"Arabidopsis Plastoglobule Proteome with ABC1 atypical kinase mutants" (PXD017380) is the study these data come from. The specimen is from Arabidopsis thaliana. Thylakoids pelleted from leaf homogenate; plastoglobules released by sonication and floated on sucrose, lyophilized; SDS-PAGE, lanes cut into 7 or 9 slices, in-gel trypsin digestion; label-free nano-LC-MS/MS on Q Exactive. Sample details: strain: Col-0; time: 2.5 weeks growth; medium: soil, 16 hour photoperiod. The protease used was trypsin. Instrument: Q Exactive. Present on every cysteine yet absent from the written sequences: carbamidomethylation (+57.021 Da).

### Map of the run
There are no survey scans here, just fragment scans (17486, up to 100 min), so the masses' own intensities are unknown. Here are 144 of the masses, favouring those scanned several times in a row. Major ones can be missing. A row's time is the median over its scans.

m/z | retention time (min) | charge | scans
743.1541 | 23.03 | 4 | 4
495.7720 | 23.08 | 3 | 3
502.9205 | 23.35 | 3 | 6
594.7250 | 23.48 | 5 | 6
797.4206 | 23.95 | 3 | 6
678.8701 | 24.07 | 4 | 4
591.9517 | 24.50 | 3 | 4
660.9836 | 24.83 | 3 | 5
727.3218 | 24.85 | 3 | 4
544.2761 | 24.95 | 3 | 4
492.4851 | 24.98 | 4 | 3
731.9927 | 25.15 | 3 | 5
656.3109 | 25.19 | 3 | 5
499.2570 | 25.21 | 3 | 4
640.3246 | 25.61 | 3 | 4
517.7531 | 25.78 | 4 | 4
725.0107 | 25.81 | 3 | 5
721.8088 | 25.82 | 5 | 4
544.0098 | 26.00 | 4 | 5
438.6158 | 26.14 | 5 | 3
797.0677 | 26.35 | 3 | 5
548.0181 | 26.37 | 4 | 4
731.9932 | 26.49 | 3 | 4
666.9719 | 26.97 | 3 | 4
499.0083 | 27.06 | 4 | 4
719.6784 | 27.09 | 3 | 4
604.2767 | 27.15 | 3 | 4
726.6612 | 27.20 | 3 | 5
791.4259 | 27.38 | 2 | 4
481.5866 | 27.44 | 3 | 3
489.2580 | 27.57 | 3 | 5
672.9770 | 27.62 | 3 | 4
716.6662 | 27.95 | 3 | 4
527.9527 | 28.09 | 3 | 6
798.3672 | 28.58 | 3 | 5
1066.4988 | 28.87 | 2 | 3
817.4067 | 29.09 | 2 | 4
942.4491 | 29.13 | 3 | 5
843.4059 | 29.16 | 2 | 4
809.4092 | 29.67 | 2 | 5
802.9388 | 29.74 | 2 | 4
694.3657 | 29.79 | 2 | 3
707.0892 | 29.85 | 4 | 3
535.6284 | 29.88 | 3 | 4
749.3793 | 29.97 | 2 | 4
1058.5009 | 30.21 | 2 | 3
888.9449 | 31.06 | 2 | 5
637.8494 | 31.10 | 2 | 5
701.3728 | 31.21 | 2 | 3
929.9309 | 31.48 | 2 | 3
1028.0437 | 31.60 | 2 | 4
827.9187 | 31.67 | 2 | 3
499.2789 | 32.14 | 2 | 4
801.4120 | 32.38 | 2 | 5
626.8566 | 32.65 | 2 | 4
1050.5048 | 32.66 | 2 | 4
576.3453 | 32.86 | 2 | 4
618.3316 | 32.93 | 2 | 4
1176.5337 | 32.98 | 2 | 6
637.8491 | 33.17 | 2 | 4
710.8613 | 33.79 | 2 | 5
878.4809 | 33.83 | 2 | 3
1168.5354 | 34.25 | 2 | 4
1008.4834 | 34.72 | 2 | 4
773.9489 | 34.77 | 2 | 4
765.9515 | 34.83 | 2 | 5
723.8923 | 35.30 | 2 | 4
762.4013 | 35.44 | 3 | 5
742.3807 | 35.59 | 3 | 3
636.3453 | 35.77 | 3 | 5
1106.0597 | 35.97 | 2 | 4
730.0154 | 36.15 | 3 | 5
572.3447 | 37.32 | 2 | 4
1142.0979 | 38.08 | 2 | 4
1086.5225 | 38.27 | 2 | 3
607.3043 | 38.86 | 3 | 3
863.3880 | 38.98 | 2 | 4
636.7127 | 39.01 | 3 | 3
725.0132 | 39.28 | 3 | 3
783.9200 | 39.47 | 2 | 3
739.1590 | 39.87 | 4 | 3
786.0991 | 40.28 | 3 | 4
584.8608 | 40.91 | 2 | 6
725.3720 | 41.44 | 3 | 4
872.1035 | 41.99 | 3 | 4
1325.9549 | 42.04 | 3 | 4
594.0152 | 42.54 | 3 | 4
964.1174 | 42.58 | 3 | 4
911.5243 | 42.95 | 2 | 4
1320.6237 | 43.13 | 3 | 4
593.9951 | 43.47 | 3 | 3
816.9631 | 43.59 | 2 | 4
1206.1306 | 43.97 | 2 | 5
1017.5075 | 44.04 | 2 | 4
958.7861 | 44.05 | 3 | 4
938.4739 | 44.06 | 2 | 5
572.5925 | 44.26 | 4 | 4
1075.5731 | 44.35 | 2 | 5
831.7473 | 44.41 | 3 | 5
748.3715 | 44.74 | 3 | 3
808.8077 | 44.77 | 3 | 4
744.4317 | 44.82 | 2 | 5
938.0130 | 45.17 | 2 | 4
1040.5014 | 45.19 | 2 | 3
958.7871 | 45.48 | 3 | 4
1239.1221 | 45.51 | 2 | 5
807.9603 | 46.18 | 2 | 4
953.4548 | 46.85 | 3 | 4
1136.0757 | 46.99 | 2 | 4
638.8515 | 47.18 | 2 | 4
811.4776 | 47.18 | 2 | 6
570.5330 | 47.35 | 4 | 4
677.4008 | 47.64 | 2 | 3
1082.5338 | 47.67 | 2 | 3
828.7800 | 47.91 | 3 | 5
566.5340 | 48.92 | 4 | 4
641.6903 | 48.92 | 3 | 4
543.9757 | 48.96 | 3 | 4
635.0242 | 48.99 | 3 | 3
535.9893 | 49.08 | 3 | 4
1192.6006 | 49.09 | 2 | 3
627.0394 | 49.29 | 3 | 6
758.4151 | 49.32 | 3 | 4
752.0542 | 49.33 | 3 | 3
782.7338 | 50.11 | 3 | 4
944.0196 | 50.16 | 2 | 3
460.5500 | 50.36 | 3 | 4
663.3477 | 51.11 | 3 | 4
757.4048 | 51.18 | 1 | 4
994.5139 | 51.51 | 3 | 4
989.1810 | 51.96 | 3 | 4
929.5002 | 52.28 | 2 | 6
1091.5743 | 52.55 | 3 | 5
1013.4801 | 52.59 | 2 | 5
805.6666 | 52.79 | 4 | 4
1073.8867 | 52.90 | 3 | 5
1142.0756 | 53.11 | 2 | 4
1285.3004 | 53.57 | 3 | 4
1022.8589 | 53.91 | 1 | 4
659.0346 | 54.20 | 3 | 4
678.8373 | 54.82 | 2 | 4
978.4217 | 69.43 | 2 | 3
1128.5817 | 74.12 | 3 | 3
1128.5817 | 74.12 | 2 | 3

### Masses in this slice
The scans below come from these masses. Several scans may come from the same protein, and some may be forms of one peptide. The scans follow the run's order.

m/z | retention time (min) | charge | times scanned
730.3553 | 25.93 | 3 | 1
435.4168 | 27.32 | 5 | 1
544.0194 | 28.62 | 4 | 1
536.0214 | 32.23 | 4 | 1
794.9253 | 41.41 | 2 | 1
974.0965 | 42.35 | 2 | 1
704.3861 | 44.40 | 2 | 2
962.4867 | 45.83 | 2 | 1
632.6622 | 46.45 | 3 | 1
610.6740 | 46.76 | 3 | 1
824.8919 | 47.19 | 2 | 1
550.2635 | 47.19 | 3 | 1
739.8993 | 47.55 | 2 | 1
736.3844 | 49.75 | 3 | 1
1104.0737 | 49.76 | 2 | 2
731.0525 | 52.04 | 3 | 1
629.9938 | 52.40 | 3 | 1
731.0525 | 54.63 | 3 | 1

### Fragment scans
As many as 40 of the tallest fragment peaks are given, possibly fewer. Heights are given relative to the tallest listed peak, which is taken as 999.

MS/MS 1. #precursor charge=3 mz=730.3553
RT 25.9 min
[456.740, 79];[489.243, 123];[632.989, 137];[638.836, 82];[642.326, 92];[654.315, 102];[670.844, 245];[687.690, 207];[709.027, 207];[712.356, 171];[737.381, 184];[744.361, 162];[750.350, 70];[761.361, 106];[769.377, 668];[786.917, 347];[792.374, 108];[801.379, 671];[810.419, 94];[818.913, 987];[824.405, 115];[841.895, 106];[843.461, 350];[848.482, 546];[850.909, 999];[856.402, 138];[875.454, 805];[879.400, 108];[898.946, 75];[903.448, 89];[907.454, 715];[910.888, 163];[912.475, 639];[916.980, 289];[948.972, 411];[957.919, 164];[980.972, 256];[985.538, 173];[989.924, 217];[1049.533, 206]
Candidate: DLM[Oxidation]IVNMGPHHPSM[Dioxidation]HGVLR
Confidence: very low
Could also be: DLM[Oxidation]IVNM[Dioxidation]GPHHPSMHGVLR [very low]
Same sequence; the site is what is uncertain.
Source protein: NAD(P)H-quinone oxidoreductase subunit H, chloroplastic (ndhH, P56753), if the peptide is right
Interpreted peaks, assuming the first: b4 489.243, y17+++ 654.315, precursor-CH4SO+++ 709.027, y13++ 744.361, y14-H2O++ 792.374, y14++ 801.379, y15-H2O++ 841.895, y15++ 850.909, y16-NH3++ 898.946, y16++ 907.454, y17-CH4SO++ 948.972, y17++ 980.972

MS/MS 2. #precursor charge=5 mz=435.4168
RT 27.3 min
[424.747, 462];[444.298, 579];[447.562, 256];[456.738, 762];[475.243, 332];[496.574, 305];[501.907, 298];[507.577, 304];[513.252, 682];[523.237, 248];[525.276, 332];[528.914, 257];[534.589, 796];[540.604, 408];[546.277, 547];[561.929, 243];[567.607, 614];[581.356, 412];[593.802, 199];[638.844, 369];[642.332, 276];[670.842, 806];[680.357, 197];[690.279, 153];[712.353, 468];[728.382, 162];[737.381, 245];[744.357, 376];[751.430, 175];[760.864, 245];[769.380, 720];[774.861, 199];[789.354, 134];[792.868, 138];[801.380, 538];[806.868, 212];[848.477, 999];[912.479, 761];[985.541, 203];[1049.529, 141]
Candidate: DLMIVNM[Oxidation]GPHHPSM[Oxidation]HGVLR
Confidence: high
Source protein: NAD(P)H-quinone oxidoreductase subunit H, chloroplastic (ndhH, P56753)
Interpreted peaks: y4 444.298, y12+++ 447.562, y8++ 456.738, y13+++ 496.574, y9++ 525.276, y14+++ 534.589, y15+++ 567.607, y5 581.356, y10++ 593.802, y12-CH4SO++ 638.844, y11++ 642.332, y12++ 670.842, y13-CH4SO++ 712.353, y6 728.382, y13++ 744.357, y7-CH4SO 751.430, y14-CH4SO++ 769.380, y14-NH3++ 792.868, y14++ 801.380, y8-CH4SO 848.477, y8 912.479, y9-CH4SO 985.541, y9 1049.529

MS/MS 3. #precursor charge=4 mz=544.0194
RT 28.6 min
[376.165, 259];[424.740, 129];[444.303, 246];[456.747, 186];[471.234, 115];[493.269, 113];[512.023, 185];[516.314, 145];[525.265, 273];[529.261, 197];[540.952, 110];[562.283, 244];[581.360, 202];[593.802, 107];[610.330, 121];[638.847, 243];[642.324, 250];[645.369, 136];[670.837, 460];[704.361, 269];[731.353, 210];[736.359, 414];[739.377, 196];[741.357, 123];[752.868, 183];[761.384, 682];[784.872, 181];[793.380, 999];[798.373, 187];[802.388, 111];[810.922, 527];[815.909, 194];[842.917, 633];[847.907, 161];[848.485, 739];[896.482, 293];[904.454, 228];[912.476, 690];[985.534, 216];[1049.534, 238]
The same neutral mass as scan 2, in a different charge state. A modification may sit on another residue here, which would move the fragments between the two sites. Recurring here: scan 2's y5, y8, y8++, y9, y9++, y10++, y11++ and y12++.
Candidate: DLM[Oxidation]IVNMGPHHPSM[Oxidation]HGVLR
Confidence: high
Source protein: NAD(P)H-quinone oxidoreductase subunit H, chloroplastic (ndhH, P56753)
Interpreted peaks: y8-CH4SO++ 424.740, y8++ 456.747, b4-H2O 471.234, y9-CH4SO++ 493.269, y9++ 525.265, y14+++ 529.261, y15+++ 562.283, y5 581.360, y10++ 593.802, y11-CH4SO++ 610.330, y11++ 642.324, y12++ 670.837, y13-CH4SO++ 704.361, y13++ 736.359, y14-CH4SO++ 761.384, y14-NH3++ 784.872, y14++ 793.380, y15++ 842.917, y8 912.476, y9-CH4SO 985.534, y9 1049.534

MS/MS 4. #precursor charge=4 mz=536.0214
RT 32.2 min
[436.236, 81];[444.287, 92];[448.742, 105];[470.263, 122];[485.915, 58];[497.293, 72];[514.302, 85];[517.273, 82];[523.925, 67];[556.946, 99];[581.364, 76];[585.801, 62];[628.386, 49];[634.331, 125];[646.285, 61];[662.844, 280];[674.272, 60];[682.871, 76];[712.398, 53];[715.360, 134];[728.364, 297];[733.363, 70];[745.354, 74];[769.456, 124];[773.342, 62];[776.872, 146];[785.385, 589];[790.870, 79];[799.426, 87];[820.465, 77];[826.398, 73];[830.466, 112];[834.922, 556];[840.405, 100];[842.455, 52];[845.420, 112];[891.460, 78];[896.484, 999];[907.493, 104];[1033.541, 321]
Compared with scan 2, the neutral mass is about 31.99 Da lighter. The peaks in common include scan 2's y4. Moved by the same mass, divided by the ion's charge: that scan's y13++ to 728.364, y13+++ to 485.915, y14++ to 785.385, y14+++ to 523.925, y15+++ to 556.946.
Candidate: DLMIVNMGPHHPSMHGVLR
Confidence: high
Source protein: NAD(P)H-quinone oxidoreductase subunit H, chloroplastic (ndhH, P56753)
Interpreted peaks: y4 444.287, y8++ 448.742, y13+++ 485.915, y9++ 517.273, y14+++ 523.925, y15+++ 556.946, y10++ 585.801, y11++ 634.331, y12++ 662.844, y6 712.398, y13++ 728.364, y14-NH3++ 776.872, y14++ 785.385, y7 799.426, y15-NH3++ 826.398, y15++ 834.922, y16++ 891.460, y8 896.484, y9 1033.541

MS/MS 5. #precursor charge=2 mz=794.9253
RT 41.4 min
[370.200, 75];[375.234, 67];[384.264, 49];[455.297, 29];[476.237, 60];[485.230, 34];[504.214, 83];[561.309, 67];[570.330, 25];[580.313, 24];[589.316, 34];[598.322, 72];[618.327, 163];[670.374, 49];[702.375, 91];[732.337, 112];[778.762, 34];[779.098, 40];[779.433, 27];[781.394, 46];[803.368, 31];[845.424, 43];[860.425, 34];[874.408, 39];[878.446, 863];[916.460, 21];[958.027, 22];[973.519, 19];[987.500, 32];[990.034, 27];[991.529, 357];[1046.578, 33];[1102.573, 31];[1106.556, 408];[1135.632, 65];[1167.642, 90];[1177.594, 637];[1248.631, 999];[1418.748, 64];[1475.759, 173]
Candidate: IGGIAADLPYGWIDK
Confidence: high
Source protein: NAD(P)H-quinone oxidoreductase subunit H, chloroplastic (ndhH, P56753)
Interpreted peaks: y4 561.309, a7 570.330, b7-H2O 580.313, b7 598.322, y5 618.327, internal PYGWID 732.337, y6 781.394, y7 878.446, y8-H2O 973.519, y8 991.529, y9 1106.556, y10 1177.594, y11 1248.631, y13 1418.748, y14 1475.759

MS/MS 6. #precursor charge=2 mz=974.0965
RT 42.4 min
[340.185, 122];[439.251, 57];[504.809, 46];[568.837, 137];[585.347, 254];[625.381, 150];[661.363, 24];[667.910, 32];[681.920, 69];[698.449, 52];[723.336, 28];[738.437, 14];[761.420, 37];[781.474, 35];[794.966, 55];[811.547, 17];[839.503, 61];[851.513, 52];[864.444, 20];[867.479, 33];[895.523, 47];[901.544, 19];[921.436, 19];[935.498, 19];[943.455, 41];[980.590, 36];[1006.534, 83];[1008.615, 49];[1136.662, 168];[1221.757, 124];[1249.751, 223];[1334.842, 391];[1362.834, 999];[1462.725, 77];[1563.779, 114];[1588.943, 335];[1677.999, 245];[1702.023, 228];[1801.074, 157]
Candidate: IRPPGFINLQILPELVK
Confidence: high
Source protein: NAD(P)H-quinone oxidoreductase subunit H, chloroplastic (ndhH, P56753)
Interpreted peaks: b8-H2O++ 439.251, b9++ 504.809, b10++ 568.837, b11++ 625.381, b12++ 681.920, y6 698.449, b7 781.474, b14++ 794.966, y7 811.547, y15++ 839.503, b15++ 851.513, b8 895.523, b9 1008.615, b10 1136.662, a11 1221.757, b11 1249.751, a12 1334.842, b12 1362.834, b14 1588.943, y15 1677.999, b15 1702.023, b16 1801.074

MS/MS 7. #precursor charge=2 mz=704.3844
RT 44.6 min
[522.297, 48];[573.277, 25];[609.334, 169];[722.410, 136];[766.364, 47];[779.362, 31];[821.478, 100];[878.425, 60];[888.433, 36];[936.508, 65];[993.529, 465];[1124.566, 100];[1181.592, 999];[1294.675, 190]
Candidate: ILGMGDVLSFVEK
Confidence: high
Source protein: Signal recognition particle subunit SRP54, chloroplastic (FFC, P37107)
Interpreted peaks: y4 522.297, y6 722.410, y7 821.478, y8 936.508, y9 993.529, y10 1124.566, y11 1181.592, y12 1294.675

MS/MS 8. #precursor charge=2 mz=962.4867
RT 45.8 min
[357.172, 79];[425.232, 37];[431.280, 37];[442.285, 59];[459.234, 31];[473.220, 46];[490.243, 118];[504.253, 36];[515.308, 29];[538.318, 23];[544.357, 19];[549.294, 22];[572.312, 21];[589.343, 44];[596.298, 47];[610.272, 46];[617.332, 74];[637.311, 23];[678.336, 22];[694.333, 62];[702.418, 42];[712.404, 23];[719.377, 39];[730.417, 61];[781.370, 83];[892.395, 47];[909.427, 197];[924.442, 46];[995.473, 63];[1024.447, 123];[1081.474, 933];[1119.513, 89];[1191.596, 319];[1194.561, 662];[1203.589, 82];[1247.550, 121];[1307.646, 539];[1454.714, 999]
Candidate: GELGIFLIGDQSGFPW[Dioxidation]R
Confidence: fairly high
Source protein: NAD(P)H-quinone oxidoreductase subunit H, chloroplastic (ndhH, P56753)
Interpreted peaks: y3-NH3 473.220, y3 490.243, b6 617.332, y4 637.311, y5 694.333, a7 702.418, b7-H2O 712.404, b7 730.417, y6 781.370, y7-NH3 892.395, y7 909.427, y8 1024.447, y9 1081.474, y10 1194.561, y11 1307.646, y12 1454.714

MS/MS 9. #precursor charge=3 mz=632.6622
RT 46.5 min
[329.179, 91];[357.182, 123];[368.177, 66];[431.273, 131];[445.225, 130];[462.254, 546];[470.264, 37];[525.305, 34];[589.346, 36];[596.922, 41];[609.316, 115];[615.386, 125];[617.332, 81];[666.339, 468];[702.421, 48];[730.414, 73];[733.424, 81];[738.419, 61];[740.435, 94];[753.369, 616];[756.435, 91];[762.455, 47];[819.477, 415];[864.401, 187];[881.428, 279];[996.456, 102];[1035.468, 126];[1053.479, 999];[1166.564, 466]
Compared with scan 8, the neutral mass is about 27.99 Da lighter. Recurring here: scan 8's b6 and b7. Moved by the same mass: scan 8's y3 to 462.254, y4 to 609.316, y5 to 666.339, y6 to 753.369, y7 to 881.428.
Candidate: GELGIFLIGDQSGFPW[Trp->Kynurenin]R
Confidence: fairly high
Source protein: NAD(P)H-quinone oxidoreductase subunit H, chloroplastic (ndhH, P56753)
Interpreted peaks: b4 357.182, y3-NH3 445.225, y3 462.254, b5 470.264, y4 609.316, b6 617.332, y5 666.339, a7 702.421, b7 730.414, y6 753.369, y7-NH3 864.401, y7 881.428, y8 996.456, y9-H2O 1035.468, y9 1053.479, y10 1166.564

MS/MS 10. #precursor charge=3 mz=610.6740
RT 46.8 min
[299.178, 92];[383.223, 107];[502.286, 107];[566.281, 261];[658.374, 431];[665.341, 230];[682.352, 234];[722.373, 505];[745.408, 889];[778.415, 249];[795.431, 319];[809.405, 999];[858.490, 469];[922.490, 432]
Candidate: NLANPTALLLSGVMM[Oxidation]LR
Confidence: low
Could also be: NLANPTALLLSGVM[Oxidation]MLR [low]
Same sequence; the site is what is uncertain.
Source protein: adenosine kinase (AT9943_LOCUS18202, A0A7G2F5E9) (or a close relative)
Interpreted peaks, assuming the first: y4-CH4SO 502.286, y4 566.281, y6-CH4SO 658.374, y5 665.341, b7 682.352, y6 722.373, y7-CH4SO 745.408, b8-NH3 778.415, b8 795.431, y7 809.405, y16++ 858.490, y8 922.490

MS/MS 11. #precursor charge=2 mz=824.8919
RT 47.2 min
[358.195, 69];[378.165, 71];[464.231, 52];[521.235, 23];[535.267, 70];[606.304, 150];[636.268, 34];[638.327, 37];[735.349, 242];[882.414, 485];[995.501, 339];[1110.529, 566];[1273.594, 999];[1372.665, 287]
Candidate: EFVYDLFEAATGMR
Confidence: high
Source protein: NAD(P)H-quinone oxidoreductase subunit H, chloroplastic (ndhH, P56753)
Interpreted peaks: internal VYD 378.165, y4 464.231, y5 535.267, y6 606.304, b5-H2O 636.268, y7 735.349, y8 882.414, y9 995.501, y10 1110.529, y11 1273.594, y12 1372.665

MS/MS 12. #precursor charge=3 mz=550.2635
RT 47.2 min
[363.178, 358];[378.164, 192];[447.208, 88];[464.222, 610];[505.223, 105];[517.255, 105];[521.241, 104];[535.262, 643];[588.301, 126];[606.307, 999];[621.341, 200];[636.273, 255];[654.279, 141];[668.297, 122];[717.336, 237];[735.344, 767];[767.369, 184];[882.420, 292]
The same neutral mass as scan 11, in a different charge state and at about the same time. Recurring here: that scan's y4, y5, y6, y7 and y8.
Candidate: EFVYDLFEAATGMR
Confidence: high
Source protein: NAD(P)H-quinone oxidoreductase subunit H, chloroplastic (ndhH, P56753)
Interpreted peaks: y3 363.178, internal VYD 378.164, y4-NH3 447.208, y4 464.222, y5-H2O 517.255, b4-H2O 521.241, y5 535.262, y6-H2O 588.301, y6 606.307, b5-H2O 636.273, b5 654.279, y7-H2O 717.336, y7 735.344, b6 767.369, y8 882.420

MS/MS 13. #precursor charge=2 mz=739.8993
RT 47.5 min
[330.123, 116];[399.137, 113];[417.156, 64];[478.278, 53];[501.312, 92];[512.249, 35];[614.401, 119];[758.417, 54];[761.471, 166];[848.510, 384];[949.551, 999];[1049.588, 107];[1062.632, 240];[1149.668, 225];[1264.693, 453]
Candidate: DVDSLTSFLNLVR
Confidence: high
Source protein: 5'-adenylylsulfate reductase 3, chloroplastic (APR3, P92980)
Interpreted peaks: y4 501.312, y5 614.401, y6 761.471, y7 848.510, y8 949.551, y9 1062.632, y10 1149.668, y11 1264.693

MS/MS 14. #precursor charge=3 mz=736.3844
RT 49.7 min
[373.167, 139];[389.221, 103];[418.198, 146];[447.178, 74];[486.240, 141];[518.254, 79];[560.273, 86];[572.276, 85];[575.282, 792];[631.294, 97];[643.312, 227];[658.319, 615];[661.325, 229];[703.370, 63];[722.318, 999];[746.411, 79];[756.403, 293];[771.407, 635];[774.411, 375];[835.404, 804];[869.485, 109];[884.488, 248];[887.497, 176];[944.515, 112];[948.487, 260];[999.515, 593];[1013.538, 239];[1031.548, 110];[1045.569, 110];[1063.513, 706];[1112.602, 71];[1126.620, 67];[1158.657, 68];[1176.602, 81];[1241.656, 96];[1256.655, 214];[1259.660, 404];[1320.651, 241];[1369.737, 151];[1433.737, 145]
Candidate: LADIM[Oxidation]TILGSIDIIM[Oxidation]GEVDR
Confidence: high
Source protein: NAD(P)H-quinone oxidoreductase subunit H, chloroplastic (ndhH, P56753)
Interpreted peaks: y3 389.221, y4 518.254, b5 560.273, y5 575.282, b6-H2O 643.312, y6-CH4SO 658.319, b6 661.325, y6 722.318, a7 746.411, b7-H2O 756.403, y7-CH4SO 771.407, b7 774.411, y7 835.404, b8-H2O 869.485, y8-CH4SO 884.488, b8 887.497, b9 944.515, y8 948.487, y9-CH4SO 999.515, b10-H2O 1013.538, b10 1031.548, y9 1063.513, y10-CH4SO 1112.602, b11-H2O 1126.620, y10 1176.602, b12-H2O 1241.656, y12-CH4SO 1256.655, b12 1259.660, y12 1320.651, y13-CH4SO 1369.737, y13 1433.737

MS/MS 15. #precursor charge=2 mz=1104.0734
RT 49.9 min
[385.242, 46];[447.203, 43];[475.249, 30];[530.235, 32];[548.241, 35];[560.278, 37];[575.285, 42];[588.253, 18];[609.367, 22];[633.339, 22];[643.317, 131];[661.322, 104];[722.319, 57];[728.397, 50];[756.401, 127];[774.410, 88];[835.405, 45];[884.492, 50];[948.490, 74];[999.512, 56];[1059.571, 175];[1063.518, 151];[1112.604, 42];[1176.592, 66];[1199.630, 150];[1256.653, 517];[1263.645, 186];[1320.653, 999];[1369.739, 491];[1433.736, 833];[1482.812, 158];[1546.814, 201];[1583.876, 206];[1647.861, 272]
Same neutral mass as scan 14, in a different charge state and at about the same time. Recurring here: that scan's y5, y6, y7, y8, y9, y10, y12 and y13.
Candidate: LADIM[Oxidation]TILGSIDIIM[Oxidation]GEVDR
Confidence: high
Source protein: NAD(P)H-quinone oxidoreductase subunit H, chloroplastic (ndhH, P56753)
Interpreted peaks: b5 560.278, y5 575.285, b6-H2O 643.317, b6 661.322, y6 722.319, b7-H2O 756.401, b7 774.410, y7 835.405, y8-CH4SO 884.492, y8 948.490, y9-CH4SO 999.512, y9 1063.518, y10-CH4SO 1112.604, y10 1176.592, y11-CH4SO 1199.630, y12-CH4SO 1256.653, y11 1263.645, y12 1320.653, y13-CH4SO 1369.739, y13 1433.736, y14 1546.814, y15-CH4SO 1583.876, y15 1647.861

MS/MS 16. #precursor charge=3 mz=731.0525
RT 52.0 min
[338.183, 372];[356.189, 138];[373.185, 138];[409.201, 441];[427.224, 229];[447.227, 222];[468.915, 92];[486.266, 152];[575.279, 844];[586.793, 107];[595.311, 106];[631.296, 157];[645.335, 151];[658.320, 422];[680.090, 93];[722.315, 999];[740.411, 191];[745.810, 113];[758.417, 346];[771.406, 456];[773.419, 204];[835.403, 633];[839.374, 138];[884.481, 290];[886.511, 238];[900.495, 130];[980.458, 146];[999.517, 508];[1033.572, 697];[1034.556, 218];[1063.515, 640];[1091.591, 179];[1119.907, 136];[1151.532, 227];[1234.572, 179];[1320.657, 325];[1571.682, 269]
Against scan 14, this peptide measures about 16.00 Da lighter. Recurring here: that scan's y5, y6, y7, y9 and y12. Moved by the same mass: that scan's b6 to 645.335, b7 to 758.417.
Candidate: LADIMTILGSIDIIM[Oxidation]GEVDR
Confidence: fairly high
Source protein: NAD(P)H-quinone oxidoreductase subunit H, chloroplastic (ndhH, P56753)
Interpreted peaks: y7-H2O++ 409.201, y5 575.279, b6 645.335, y6-CH4SO 658.320, y6 722.315, b7-H2O 740.411, b7 758.417, y7-CH4SO 771.406, y7 835.403, y9-CH4SO 999.517, y9 1063.515, y12 1320.657

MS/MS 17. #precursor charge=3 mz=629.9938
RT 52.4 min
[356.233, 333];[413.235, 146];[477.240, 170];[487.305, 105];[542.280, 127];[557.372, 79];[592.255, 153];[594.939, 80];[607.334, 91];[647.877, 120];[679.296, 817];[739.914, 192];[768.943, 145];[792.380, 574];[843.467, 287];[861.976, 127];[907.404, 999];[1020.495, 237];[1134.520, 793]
Candidate: [Acetyl]-SLLADLVNLDISDNSEK
Confidence: high
Source protein: Glutamine synthetase cytosolic isozyme 1-2 (GLN1-2, Q8LCE1)
Interpreted peaks: y4 477.240, b5 542.280, y5 592.255, y6 679.296, y7 792.380, y8 907.404, y9 1020.495, y10 1134.520

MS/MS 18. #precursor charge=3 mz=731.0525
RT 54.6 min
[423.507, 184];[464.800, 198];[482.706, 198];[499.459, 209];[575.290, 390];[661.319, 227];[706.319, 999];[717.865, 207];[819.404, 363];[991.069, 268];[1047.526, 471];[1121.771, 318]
Relative to scan 14, the neutral mass is about 16.00 Da lighter. The peaks in common include scan 14's b6. Moved by the same mass: that scan's y6 to 706.319, y7 to 819.404, y9 to 1047.526.
Candidate: LADIM[Oxidation]TILGSIDIIMGEVDR
Confidence: low
Source protein: NAD(P)H-quinone oxidoreductase subunit H, chloroplastic (ndhH, P56753), if the peptide is right
Interpreted peaks: b6 661.319, y6 706.319, y7 819.404, y9 1047.526

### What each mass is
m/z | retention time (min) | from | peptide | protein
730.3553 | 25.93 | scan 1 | DLM[Oxidation]IVNMGPHHPSM[Dioxidation]HGVLR (only a guess) | ndhH, if the peptide is right
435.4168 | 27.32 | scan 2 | DLMIVNM[Oxidation]GPHHPSM[Oxidation]HGVLR | ndhH
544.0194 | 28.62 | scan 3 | DLM[Oxidation]IVNMGPHHPSM[Oxidation]HGVLR | ndhH
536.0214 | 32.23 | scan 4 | DLMIVNMGPHHPSMHGVLR | ndhH
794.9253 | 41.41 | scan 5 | IGGIAADLPYGWIDK | ndhH
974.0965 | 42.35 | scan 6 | IRPPGFINLQILPELVK | ndhH
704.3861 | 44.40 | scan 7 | ILGMGDVLSFVEK | FFC
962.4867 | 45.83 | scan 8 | GELGIFLIGDQSGFPW[Dioxidation]R | ndhH
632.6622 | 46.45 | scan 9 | GELGIFLIGDQSGFPW[Trp->Kynurenin]R | ndhH
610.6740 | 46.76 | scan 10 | NLANPTALLLSGVMM[Oxidation]LR (site uncertain) | adenosine kinase (A0A7G2F5E9) (or a close relative)
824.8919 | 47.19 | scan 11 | EFVYDLFEAATGMR | ndhH
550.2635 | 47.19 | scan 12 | EFVYDLFEAATGMR | ndhH
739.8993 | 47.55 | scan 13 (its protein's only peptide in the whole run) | DVDSLTSFLNLVR | APR3 (rests on one peptide)
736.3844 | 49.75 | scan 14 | LADIM[Oxidation]TILGSIDIIM[Oxidation]GEVDR | ndhH
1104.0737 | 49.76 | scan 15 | LADIM[Oxidation]TILGSIDIIM[Oxidation]GEVDR | ndhH
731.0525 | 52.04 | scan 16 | LADIMTILGSIDIIM[Oxidation]GEVDR | ndhH
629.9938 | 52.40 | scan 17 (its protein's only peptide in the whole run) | [Acetyl]-SLLADLVNLDISDNSEK | GLN1-2 (rests on one peptide)
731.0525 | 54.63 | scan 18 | LADIM[Oxidation]TILGSIDIIMGEVDR (uncertain) | ndhH, if the peptide is right

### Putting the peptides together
- Scans 2, 3, 4, 5, 6, 8, 9, 11, 12, 14, 15 and 16: 6 peptides of NAD(P)H-quinone oxidoreductase subunit H, chloroplastic (ndhH, P56753). These scans cover residues 9-27, 139-152, 160-174, 335-351, 354-370 and 374-393 of its 393 residues. Scans 1 and 18 may belong here too.